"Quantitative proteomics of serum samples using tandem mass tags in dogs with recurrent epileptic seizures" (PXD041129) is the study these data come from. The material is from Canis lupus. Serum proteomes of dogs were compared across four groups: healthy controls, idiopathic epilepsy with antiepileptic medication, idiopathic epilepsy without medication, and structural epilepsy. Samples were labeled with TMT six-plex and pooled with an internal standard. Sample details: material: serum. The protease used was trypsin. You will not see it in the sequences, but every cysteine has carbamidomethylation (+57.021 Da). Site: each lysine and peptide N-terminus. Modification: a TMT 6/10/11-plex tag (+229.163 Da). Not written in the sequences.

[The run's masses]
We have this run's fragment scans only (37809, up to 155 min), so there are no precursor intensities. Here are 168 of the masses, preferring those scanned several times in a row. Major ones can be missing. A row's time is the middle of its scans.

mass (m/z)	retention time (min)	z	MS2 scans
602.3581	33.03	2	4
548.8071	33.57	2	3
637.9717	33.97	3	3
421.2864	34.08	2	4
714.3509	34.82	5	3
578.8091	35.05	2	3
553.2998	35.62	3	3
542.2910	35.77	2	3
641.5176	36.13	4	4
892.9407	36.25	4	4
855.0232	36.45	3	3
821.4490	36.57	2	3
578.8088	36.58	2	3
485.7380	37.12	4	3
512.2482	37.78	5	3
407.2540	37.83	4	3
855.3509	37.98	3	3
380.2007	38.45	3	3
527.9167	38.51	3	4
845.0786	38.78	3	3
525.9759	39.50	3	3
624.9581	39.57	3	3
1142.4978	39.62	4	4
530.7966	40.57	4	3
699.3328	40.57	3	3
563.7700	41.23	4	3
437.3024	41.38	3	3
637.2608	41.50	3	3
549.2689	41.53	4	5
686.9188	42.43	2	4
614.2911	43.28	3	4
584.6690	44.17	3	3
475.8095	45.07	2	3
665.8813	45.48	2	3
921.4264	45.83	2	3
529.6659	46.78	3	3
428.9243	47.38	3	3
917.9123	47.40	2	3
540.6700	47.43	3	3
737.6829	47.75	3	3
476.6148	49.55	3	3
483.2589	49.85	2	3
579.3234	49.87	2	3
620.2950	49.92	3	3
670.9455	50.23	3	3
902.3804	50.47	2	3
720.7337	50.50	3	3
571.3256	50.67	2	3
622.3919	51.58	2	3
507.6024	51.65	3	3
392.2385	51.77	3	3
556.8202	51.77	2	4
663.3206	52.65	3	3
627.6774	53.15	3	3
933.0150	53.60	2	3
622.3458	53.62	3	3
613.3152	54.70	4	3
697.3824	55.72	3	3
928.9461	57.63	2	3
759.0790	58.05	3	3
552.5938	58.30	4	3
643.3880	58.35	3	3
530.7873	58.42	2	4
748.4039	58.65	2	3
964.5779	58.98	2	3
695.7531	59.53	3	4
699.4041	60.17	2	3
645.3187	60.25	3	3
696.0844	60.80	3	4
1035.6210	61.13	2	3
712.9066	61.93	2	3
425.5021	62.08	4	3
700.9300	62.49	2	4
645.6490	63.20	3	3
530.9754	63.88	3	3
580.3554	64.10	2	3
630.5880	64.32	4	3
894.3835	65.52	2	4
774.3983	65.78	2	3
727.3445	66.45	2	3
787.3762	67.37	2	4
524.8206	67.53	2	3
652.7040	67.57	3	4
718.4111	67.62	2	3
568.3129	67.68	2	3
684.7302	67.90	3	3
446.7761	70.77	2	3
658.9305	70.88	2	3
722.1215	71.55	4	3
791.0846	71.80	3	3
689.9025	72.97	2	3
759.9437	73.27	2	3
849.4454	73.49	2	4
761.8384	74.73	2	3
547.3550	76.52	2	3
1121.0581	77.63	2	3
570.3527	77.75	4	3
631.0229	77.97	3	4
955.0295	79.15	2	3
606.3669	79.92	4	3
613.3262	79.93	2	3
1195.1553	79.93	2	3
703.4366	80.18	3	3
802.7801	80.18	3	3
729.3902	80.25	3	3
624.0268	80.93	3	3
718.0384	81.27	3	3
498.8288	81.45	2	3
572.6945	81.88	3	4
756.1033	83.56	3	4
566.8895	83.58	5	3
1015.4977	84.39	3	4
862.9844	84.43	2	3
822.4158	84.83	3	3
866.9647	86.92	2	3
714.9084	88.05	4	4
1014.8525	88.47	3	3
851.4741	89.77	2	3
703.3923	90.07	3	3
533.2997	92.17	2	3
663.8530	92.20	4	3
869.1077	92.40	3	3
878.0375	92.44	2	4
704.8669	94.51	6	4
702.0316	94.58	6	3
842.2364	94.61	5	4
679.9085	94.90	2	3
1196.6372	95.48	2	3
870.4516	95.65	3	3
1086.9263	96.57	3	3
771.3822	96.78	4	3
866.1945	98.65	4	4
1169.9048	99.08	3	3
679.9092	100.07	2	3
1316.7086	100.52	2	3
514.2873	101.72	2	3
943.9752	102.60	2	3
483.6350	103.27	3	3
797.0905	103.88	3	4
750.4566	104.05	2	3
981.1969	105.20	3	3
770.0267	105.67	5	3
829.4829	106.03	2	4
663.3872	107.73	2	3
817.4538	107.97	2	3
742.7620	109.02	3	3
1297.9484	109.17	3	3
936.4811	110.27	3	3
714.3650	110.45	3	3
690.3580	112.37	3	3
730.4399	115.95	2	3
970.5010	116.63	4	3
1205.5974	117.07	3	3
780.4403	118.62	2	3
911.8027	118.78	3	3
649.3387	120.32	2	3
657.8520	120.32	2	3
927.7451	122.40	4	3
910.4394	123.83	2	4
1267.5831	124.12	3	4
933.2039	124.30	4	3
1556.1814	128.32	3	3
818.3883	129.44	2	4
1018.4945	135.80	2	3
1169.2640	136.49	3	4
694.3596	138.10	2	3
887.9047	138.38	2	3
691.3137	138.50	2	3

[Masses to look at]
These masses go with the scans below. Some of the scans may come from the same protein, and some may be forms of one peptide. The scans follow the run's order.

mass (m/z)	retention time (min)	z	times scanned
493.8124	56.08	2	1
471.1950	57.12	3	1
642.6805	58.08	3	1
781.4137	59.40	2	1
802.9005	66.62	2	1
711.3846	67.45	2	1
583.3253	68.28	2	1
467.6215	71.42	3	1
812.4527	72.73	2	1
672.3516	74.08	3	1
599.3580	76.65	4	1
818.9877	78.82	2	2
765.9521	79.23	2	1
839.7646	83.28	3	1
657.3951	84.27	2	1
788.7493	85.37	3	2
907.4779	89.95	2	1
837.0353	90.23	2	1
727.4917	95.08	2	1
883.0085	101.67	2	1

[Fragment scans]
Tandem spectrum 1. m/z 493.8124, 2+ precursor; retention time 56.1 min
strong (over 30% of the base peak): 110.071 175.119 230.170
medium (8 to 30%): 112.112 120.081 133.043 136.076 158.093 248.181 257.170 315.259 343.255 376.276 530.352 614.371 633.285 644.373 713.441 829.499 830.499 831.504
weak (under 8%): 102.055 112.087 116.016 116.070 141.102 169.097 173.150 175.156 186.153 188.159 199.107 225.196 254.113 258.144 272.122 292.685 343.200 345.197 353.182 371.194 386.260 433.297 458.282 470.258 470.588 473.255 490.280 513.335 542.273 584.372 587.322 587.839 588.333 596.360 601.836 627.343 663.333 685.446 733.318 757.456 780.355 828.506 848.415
Proposed peptides:
  LPSSVVR: 0.95
Assignments:
230.170 whole tag
175.119 y(1)
644.373 y(6)
343.255 b(1)
315.259 a(1)
614.371 b(4)
713.441 b(5)
158.093 y(1)-NH3
371.194 int(PSSV)
596.360 b(4)-H2O
685.446 a(5)
112.087 imm. R-NH3
254.113 int(PSS-H2O)
627.343 y(6)-NH3
272.122 int(PSS)
470.258 int(PSSVV)

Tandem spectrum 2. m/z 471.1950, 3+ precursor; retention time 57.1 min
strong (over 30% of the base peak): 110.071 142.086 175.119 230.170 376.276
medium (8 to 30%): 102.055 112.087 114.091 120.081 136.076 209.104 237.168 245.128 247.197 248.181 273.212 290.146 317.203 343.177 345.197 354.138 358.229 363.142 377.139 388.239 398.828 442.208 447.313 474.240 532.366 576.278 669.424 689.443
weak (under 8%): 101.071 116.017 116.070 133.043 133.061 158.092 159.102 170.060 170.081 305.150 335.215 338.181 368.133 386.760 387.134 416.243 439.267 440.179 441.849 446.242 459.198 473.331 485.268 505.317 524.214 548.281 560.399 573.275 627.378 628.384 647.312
Proposed peptides: unidentified

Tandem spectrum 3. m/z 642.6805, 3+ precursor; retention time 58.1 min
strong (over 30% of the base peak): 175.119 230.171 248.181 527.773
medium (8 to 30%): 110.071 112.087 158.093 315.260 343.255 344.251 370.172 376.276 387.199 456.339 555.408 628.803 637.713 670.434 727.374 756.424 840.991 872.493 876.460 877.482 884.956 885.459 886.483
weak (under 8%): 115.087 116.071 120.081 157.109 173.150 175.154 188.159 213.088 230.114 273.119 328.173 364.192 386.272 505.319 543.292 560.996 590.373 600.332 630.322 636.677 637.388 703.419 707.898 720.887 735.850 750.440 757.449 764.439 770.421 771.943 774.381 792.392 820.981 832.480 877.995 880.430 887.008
Proposed peptides:
  LLVDSDGNRPSGVPDR: 0.75
Assignments:
175.119 y(1)
527.773 y(10)++
230.171 whole tag
727.374 y(7)
628.803 y(12)++
670.434 b(4)
872.493 b(6)
343.255 b(1)
876.460 b(15)++
370.172 y(3)-NH3
456.339 b(2)
112.087 imm. R-NH3
387.199 y(3)
315.260 a(1)
158.093 y(1)-NH3
555.408 b(3)
792.392 y(15)++
600.332 b(9)++
770.421 b(13)++
720.887 b(12)++
213.088 int(PD)
630.322 y(6)
735.850 y(14)++
328.173 int(GNR)
273.119 y(2)-NH3
636.677 parent-H2O+++
364.192 y(7)++
157.109 y(1)-H2O
543.292 y(5)

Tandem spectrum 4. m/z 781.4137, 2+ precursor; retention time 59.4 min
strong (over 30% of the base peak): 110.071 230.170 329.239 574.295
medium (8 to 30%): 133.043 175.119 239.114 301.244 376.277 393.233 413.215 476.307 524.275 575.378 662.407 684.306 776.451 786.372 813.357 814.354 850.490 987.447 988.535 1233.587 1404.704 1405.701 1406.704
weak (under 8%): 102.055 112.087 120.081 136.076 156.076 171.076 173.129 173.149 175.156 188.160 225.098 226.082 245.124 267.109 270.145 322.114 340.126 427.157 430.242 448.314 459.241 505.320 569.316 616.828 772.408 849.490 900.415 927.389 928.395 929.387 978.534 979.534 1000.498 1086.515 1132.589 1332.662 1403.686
Proposed peptides:
  VFVSNPDGSPASR: 0.99
Assignments:
230.170 whole tag
574.295 y(6)
329.239 b(1)
301.244 a(1)
476.307 b(2)
175.119 y(1)
1233.587 y(12)
776.451 b(5)
988.535 b(7)
413.215 y(4)-NH3
786.372 y(8)
987.447 y(10)
575.378 b(3)
662.407 b(4)
1086.515 y(11)
772.408 parent-H2O++
430.242 y(4)
120.081 imm. F
245.124 y(2)-NH3
900.415 y(9)
112.087 imm. R-NH3
1132.589 b(9)
448.314 a(2)

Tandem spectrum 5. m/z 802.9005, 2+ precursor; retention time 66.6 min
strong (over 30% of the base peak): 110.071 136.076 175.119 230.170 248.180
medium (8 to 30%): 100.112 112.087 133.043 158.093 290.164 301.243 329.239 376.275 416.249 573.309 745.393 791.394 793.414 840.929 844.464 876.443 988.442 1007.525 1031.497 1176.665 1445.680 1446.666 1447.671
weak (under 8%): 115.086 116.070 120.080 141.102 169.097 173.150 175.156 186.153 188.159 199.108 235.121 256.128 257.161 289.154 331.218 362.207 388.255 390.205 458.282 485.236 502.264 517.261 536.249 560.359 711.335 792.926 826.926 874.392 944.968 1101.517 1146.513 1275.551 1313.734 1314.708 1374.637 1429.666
Proposed peptides:
  CSSFYNLPTER with an M+2 precursor: 0.99
Assignments:
230.170 whole tag
175.119 y(1)
136.076 imm. Y
988.442 b(6)
112.087 imm. R-NH3
133.043 imm. C(cam)
158.093 y(1)-NH3
120.080 imm. F
711.335 b(4)
502.264 y(4)
485.236 y(4)-NH3
362.207 a(1)
390.205 b(1)
874.392 b(5)
1101.517 b(7)

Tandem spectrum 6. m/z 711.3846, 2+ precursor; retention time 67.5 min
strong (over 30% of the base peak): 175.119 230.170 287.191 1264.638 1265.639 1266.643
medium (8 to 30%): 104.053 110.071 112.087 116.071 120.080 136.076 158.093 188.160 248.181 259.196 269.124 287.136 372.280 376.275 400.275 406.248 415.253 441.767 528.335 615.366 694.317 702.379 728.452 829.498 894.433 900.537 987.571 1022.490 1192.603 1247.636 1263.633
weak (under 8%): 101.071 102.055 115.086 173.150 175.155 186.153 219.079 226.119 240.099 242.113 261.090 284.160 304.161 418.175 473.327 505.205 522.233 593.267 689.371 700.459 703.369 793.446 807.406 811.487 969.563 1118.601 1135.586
Proposed peptides:
  GIQSLTASMER: 0.99
Assignments:
175.119 y(1)
230.170 whole tag
287.191 b(1)
400.275 b(2)
615.366 b(4)
372.280 a(2)
528.335 b(3)
728.452 b(5)
104.053 imm. M
987.571 b(8)
1022.490 y(9)
112.087 imm. R-NH3
702.379 parent-H2O++
829.498 b(6)
900.537 b(7)
287.136 y(2)-NH3
1247.636 b(10)
158.093 y(1)-NH3
894.433 y(8)
694.317 y(6)
259.196 a(1)
969.563 b(8)-H2O
418.175 y(3)-NH3
102.055 imm. E
522.233 y(4)
807.406 y(7)
1135.586 y(10)
593.267 y(5)
304.161 y(2)
811.487 b(6)-H2O
700.459 a(5)
101.071 imm. Q
505.205 y(4)-NH3
219.079 int(SM)
261.090 int(ME)
1118.601 b(9)

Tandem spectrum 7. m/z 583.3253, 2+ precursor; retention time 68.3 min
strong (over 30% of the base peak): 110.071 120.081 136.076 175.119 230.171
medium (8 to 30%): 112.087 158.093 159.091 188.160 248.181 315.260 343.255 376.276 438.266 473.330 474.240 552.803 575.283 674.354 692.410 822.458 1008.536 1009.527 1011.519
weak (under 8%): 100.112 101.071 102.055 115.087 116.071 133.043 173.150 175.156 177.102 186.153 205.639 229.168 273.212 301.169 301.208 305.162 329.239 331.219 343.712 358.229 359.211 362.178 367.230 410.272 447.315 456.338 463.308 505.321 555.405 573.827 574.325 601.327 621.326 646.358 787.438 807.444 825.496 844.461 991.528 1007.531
Proposed peptides:
  EDTVLGFR: 0.99
Assignments:
230.171 whole tag
175.119 y(1)
120.081 imm. F
674.354 b(4)
158.093 y(1)-NH3
692.410 y(6)
474.240 b(2)
112.087 imm. R-NH3
575.283 b(3)
844.461 b(6)
574.325 parent-H2O++
102.055 imm. E
807.444 y(7)
331.219 a(1)
359.211 b(1)
787.438 b(5)
646.358 a(4)
362.178 y(3)-NH3
305.162 y(2)-NH3
991.528 b(7)

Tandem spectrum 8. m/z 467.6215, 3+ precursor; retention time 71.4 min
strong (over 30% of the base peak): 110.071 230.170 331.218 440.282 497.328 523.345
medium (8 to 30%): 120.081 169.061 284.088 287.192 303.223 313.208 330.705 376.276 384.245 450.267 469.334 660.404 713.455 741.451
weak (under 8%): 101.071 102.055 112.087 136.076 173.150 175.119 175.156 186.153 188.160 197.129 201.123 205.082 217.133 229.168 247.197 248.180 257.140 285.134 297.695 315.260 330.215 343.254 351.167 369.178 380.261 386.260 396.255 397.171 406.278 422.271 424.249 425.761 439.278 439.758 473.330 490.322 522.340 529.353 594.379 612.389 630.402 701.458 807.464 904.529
Proposed peptides:
  PGIPFHFK: 0.99
Assignments:
110.071 imm. H
230.170 whole tag
497.328 b(3)
523.345 y(2)
376.276 y(1)
384.245 b(2)
120.081 imm. F
741.451 b(5)
469.334 a(3)
330.705 y(3)++
713.455 a(5)
660.404 y(3)
285.134 int(FH)
257.140 int(FH-CO)
904.529 y(5)
807.464 y(4)
594.379 b(4)
439.758 b(6)++

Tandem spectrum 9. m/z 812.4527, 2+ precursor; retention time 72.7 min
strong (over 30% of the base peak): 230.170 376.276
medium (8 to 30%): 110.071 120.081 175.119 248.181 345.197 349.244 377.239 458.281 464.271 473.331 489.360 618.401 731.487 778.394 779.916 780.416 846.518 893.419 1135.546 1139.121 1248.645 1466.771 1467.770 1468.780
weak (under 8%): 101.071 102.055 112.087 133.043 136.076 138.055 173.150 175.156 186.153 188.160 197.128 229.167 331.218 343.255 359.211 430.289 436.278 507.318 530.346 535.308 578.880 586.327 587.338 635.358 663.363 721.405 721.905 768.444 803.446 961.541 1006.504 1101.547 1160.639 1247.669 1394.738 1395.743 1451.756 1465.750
Proposed peptides:
  FSAQDDIEIK: 0.99
Assignments:
230.170 whole tag
376.276 y(1)
893.419 b(6)
489.360 y(2)
377.239 b(1)
731.487 y(4)
778.394 b(5)
1135.546 b(8)
464.271 b(2)
618.401 y(3)
846.518 y(5)
349.244 a(1)
120.081 imm. F
1006.504 b(7)
535.308 b(3)
961.541 y(6)
1247.669 y(9)
663.363 b(4)
803.446 parent-H2O++
436.278 a(2)
101.071 imm. Q
507.318 a(3)
1160.639 y(8)
102.055 imm. E

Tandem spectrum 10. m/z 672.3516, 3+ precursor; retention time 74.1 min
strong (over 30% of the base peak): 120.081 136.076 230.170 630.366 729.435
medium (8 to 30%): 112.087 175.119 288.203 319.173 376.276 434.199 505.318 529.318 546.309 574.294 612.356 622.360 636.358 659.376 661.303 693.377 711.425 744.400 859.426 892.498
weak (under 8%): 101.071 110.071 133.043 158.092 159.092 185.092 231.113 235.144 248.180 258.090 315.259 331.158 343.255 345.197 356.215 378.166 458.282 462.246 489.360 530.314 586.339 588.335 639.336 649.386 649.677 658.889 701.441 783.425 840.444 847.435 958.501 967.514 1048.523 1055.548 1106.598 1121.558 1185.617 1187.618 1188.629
Proposed peptides:
  ATWASTSNPSFMEK: 0.99
Assignments:
120.081 imm. F
230.170 whole tag
376.276 y(1)
505.318 y(2)
659.376 b(4)
636.358 y(3)
783.425 y(4)
159.092 imm. W
967.514 y(6)
588.335 b(3)
1048.523 b(8)

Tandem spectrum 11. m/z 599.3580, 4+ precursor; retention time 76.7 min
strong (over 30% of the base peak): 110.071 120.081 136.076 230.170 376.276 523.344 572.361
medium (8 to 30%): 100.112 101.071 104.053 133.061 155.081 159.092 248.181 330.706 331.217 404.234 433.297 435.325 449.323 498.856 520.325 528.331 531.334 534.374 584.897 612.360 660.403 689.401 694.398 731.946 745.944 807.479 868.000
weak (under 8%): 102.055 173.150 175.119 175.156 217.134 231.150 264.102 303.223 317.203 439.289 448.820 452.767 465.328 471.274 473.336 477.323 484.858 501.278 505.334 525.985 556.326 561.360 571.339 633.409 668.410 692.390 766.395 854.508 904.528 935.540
Against scan 8, the neutral mass is about 993.56 Da heavier. Shared peaks include that scan's y(1), y(2), y(3), y(3)++, y(4) and y(5).
Proposed peptides:
  TPQYFKPGIPFHFK: 0.90
Assignments:
110.071 imm. H
230.170 whole tag
376.276 y(1)
523.344 y(2)
136.076 imm. Y
120.081 imm. F
612.360 b(6)++
330.706 y(3)++
689.401 b(8)++
331.217 b(1)
745.944 b(9)++
101.071 imm. Q
660.403 y(3)
404.234 y(4)++
807.479 y(4)
528.331 a(3)
868.000 b(11)++
155.081 int(PG)
904.528 y(5)
556.326 b(3)
505.334 y(2)-H2O
303.223 a(1)
452.767 y(5)++

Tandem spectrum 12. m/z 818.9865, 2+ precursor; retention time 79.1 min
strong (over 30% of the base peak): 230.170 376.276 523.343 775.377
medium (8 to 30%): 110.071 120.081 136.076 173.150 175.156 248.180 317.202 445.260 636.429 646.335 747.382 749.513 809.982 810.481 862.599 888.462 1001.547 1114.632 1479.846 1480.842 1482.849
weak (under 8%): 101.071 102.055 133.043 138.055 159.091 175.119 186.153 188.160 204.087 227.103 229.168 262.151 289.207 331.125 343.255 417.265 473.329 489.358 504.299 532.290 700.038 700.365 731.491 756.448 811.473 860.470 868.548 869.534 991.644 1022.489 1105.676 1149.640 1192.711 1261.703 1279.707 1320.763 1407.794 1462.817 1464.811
Proposed peptides:
  SQSNEILLFK: 0.99
Assignments:
230.170 whole tag
376.276 y(1)
775.377 b(5)
523.343 y(2)
888.462 b(6)
1001.547 b(7)
636.429 y(3)
810.481 parent-NH3++
749.513 y(4)
317.202 b(1)
1114.632 b(8)
445.260 b(2)
809.982 parent-H2O++
646.335 b(4)
747.382 a(5)
120.081 imm. F
862.599 y(5)
417.265 a(2)
289.207 a(1)
532.290 b(3)
101.071 imm. Q
1261.703 b(9)
860.470 a(6)
1192.711 y(8)
504.299 a(3)
1320.763 y(9)
102.055 imm. E
331.125 int(SNE)
1105.676 y(7)
991.644 y(6)

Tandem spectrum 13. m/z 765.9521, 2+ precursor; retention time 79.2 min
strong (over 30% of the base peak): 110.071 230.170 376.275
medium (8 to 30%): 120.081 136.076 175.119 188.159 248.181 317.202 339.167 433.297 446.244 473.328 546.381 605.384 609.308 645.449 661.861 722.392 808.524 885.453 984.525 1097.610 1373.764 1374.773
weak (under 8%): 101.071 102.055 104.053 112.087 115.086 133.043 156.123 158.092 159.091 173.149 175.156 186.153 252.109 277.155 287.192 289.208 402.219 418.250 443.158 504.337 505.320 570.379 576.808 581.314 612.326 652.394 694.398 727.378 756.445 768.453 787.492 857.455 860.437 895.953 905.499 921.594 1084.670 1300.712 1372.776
Proposed peptides:
  SEYIYVLGK with an M+1 precursor: 0.99
Assignments:
230.170 whole tag
376.275 y(1)
136.076 imm. Y
609.308 b(3)
433.297 y(2)
722.392 b(4)
446.244 b(2)
885.453 b(5)
546.381 y(3)
984.525 b(6)
645.449 y(4)
317.202 b(1)
1097.610 b(7)
581.314 a(3)
418.250 a(2)
694.398 a(4)
921.594 y(6)
1084.670 y(7)
289.208 a(1)
102.055 imm. E
857.455 a(5)
756.445 parent-H2O++

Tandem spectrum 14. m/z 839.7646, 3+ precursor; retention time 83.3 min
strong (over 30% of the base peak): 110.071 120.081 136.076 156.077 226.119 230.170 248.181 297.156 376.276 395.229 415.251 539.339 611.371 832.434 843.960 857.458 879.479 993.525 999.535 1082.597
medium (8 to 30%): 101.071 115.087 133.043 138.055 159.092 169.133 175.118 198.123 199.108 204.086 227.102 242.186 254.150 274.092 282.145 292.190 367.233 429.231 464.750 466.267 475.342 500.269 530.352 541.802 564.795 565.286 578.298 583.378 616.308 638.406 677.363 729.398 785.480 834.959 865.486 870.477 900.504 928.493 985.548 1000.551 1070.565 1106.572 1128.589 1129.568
Proposed peptides:
  QEELQAAACETGVDFVYK with an M+1 precursor: 0.99
Assignments:
230.170 whole tag
376.276 y(1)
136.076 imm. Y
539.339 y(2)
120.081 imm. F
999.535 b(7)
857.458 b(5)
928.493 b(6)
900.504 y(5)
1070.565 b(8)
101.071 imm. Q
133.043 imm. C(cam)
616.308 b(3)
638.406 y(3)
785.480 y(4)
729.398 b(4)

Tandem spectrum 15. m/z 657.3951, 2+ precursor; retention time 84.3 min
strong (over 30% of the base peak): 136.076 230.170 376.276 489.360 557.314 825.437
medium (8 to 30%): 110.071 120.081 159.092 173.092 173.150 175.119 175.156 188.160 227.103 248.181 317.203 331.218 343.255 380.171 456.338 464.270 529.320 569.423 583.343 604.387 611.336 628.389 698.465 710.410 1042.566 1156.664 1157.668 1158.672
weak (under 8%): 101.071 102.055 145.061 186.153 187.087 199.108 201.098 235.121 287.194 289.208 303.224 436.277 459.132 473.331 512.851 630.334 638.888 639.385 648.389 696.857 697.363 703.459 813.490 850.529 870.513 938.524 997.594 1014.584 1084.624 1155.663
Proposed peptides:
  SFFVDLK: 0.99
Assignments:
230.170 whole tag
489.360 y(2)
376.276 y(1)
825.437 b(5)
120.081 imm. F
317.203 b(1)
611.336 b(3)
464.270 b(2)
604.387 y(3)
583.343 a(3)
710.410 b(4)
289.208 a(1)
703.459 y(4)
850.529 y(5)
436.277 a(2)
997.594 y(6)
938.524 b(6)
648.389 parent-H2O++

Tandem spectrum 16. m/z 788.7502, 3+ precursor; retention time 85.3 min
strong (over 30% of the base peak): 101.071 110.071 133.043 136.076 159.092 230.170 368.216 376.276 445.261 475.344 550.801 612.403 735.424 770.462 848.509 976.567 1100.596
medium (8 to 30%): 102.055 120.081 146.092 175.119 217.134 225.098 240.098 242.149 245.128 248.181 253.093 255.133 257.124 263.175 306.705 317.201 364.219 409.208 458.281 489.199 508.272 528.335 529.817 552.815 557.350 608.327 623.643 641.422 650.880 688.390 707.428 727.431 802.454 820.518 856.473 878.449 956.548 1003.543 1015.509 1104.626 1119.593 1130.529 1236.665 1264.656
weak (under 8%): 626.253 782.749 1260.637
Proposed peptides:
  ALNLEWYIDHNNAYQLR with an M+2 precursor: 0.70
Assignments:
110.071 imm. H
230.170 whole tag
136.076 imm. Y
159.092 imm. W
101.071 imm. Q
770.462 b(5)
528.335 b(3)
175.119 y(1)
878.449 y(7)
956.548 b(6)
1015.509 y(8)
1130.529 y(9)
102.055 imm. E
641.422 b(4)
1119.593 b(7)

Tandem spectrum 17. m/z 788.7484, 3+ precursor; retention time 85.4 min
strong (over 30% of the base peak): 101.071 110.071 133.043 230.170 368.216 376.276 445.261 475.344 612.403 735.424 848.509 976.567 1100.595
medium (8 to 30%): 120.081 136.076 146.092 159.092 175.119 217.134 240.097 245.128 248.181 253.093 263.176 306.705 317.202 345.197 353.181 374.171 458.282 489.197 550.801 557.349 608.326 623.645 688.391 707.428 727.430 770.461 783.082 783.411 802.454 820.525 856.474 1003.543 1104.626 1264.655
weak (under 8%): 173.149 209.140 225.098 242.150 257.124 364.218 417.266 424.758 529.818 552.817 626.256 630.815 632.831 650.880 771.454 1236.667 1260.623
Proposed peptides:
  ALNLEWYIDHNNAYQLR with an M+2 precursor: 0.30
  HYRMTAAETIAWVRICR with an M+1 precursor: 0.10
Assignments for the first candidate:
110.071 imm. H
230.170 whole tag
101.071 imm. Q
136.076 imm. Y
159.092 imm. W
770.461 b(5)
175.119 y(1)

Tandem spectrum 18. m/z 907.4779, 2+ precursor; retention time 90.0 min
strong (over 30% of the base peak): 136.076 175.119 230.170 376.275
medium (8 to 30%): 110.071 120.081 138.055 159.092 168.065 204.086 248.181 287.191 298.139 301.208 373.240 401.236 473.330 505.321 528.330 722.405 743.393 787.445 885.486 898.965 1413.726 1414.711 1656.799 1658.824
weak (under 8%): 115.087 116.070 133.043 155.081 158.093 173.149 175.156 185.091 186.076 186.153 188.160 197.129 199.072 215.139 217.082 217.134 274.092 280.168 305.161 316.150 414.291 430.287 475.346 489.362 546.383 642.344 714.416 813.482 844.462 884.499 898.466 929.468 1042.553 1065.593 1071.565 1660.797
Proposed peptides:
  GNPGSTWLTSYVFR: 0.99
Assignments:
230.170 whole tag
136.076 imm. Y
175.119 y(1)
401.236 b(2)
287.191 b(1)
159.092 imm. W
120.081 imm. F
1413.726 y(12)
373.240 a(2)
885.486 y(7)
898.965 parent-NH3++
743.393 b(6)
305.161 y(2)-NH3
158.093 y(1)-NH3
642.344 b(5)
929.468 b(7)
1042.553 b(8)
898.466 parent-H2O++
1071.565 y(8)

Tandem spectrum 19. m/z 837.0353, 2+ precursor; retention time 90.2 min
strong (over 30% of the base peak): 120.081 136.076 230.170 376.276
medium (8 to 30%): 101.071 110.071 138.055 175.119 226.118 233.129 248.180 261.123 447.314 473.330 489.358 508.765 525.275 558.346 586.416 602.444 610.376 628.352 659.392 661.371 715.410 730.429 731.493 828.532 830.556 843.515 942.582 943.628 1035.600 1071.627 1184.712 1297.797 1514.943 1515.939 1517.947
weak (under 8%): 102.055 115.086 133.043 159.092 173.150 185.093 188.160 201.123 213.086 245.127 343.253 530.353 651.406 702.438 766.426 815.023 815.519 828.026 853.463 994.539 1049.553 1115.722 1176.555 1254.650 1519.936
Proposed peptides:
  ALCRLVELLK: 0.95
Assignments:
230.170 whole tag
376.276 y(1)
843.515 b(5)
1071.627 b(7)
730.429 b(4)
489.358 y(2)
942.582 b(6)
602.444 y(3)
731.493 y(4)
1184.712 b(8)
1297.797 b(9)
828.532 parent-NH3++
830.556 y(5)
828.026 parent-H2O++
815.519 a(5)
702.438 a(4)
102.055 imm. E
133.043 imm. C(cam)

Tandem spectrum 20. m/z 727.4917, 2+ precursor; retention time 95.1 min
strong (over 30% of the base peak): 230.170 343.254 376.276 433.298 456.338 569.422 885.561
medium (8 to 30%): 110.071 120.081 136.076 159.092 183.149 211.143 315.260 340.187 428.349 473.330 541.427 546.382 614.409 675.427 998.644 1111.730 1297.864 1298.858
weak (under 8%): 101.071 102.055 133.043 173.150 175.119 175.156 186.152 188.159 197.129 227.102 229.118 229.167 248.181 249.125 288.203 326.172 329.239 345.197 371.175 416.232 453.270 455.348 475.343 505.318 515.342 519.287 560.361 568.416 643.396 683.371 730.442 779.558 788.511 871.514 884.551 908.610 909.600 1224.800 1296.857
Proposed peptides:
  LLLPLEIGK: 0.99
Assignments:
230.170 whole tag
456.338 b(2)
885.561 y(6)
569.422 b(3)
343.254 b(1)
376.276 y(1)
433.298 y(2)
315.260 a(1)
546.382 y(3)
998.644 y(7)
340.187 int(PLE)
1111.730 y(8)
675.427 y(4)
541.427 a(3)
183.149 int(LP-CO)
211.143 int(LP)
102.055 imm. E
908.610 b(6)
788.511 y(5)
453.270 int(LPLE)
779.558 b(5)

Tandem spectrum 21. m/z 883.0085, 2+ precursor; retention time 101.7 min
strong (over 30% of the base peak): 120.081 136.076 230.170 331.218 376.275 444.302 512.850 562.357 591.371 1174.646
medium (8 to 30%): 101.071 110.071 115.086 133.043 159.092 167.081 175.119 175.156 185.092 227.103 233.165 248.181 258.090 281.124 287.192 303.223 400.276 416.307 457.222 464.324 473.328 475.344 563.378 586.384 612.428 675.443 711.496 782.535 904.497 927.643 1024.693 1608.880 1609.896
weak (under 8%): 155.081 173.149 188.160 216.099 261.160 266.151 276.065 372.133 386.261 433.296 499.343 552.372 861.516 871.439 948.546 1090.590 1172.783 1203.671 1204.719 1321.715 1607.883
Proposed peptides:
  TLFPESWLWK: 0.99
Assignments:
230.170 whole tag
120.081 imm. F
376.275 y(1)
591.371 b(3)
444.302 b(2)
331.218 b(1)
562.357 y(2)
1174.646 y(7)
159.092 imm. W
563.378 a(3)
675.443 y(3)
416.307 a(2)
303.223 a(1)
904.497 b(6)
948.546 y(5)
1321.715 y(8)
861.516 y(4)
1203.671 b(8)

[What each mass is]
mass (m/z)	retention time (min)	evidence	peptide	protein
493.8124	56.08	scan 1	LPSSVVR	Complement C3 (A0A8C0P4C6)
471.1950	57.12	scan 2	unknown	-
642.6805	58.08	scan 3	LLVDSDGNRPSGVPDR (uncertain)	-
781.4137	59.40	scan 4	VFVSNPDGSPASR	Complement C3 (A0A8C0P4C6)
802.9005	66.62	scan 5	CSSFYNLPTER with an M+2 precursor	Complement C3 (A0A8C0P4C6)
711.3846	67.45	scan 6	GIQSLTASMER	Complement C3 (A0A8C0P4C6)
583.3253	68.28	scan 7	EDTVLGFR	Complement C3 (A0A8C0P4C6)
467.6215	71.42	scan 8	PGIPFHFK	Complement C3 (A0A8C0P4C6)
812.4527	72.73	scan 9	FSAQDDIEIK	Complement C3 (A0A8C0P4C6)
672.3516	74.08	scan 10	ATWASTSNPSFMEK	Complement C3 (A0A8C0P4C6)
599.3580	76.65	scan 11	TPQYFKPGIPFHFK	Complement C3 (A0A8C0P4C6)
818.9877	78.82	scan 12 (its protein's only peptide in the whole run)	SQSNEILLFK	CRP (rests on one peptide)
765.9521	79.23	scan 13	SEYIYVLGK with an M+1 precursor	Complement C3 (A0A8C0P4C6)
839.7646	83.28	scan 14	QEELQAAACETGVDFVYK with an M+1 precursor	Complement C3 (A0A8C0P4C6)
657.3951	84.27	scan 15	SFFVDLK	Complement C3 (A0A8C0P4C6)
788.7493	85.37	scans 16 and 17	ALNLEWYIDHNNAYQLR with an M+2 precursor (uncertain)	Complement C3 (A0A8C0P4C6), if the peptide is right
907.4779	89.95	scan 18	GNPGSTWLTSYVFR	Complement C3 (A0A8C0P4C6)
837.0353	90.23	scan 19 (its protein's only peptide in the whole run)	ALCRLVELLK	WASHC4 (rests on one peptide)
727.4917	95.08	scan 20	LLLPLEIGK	Complement C3 (A0A8C0P4C6)
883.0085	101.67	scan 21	TLFPESWLWK	Complement C3 (A0A8C0P4C6)

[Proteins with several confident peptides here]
- Scans 1, 4, 5, 6, 7, 8, 9, 10, 11, 13, 14, 15, 18, 20 and 21: 15 peptides of Complement C3 (LOC484960, A0A8C0P4C6). These scans cover residues 113-126, 362-388, 771-780, 836-849, 906-914, 1071-1084, 1162-1172, 1326-1335, 1454-1461, 1488-1498, 1529-1546 and 1618-1626 of its 1662 residues. Scans 16 and 17 may belong here too.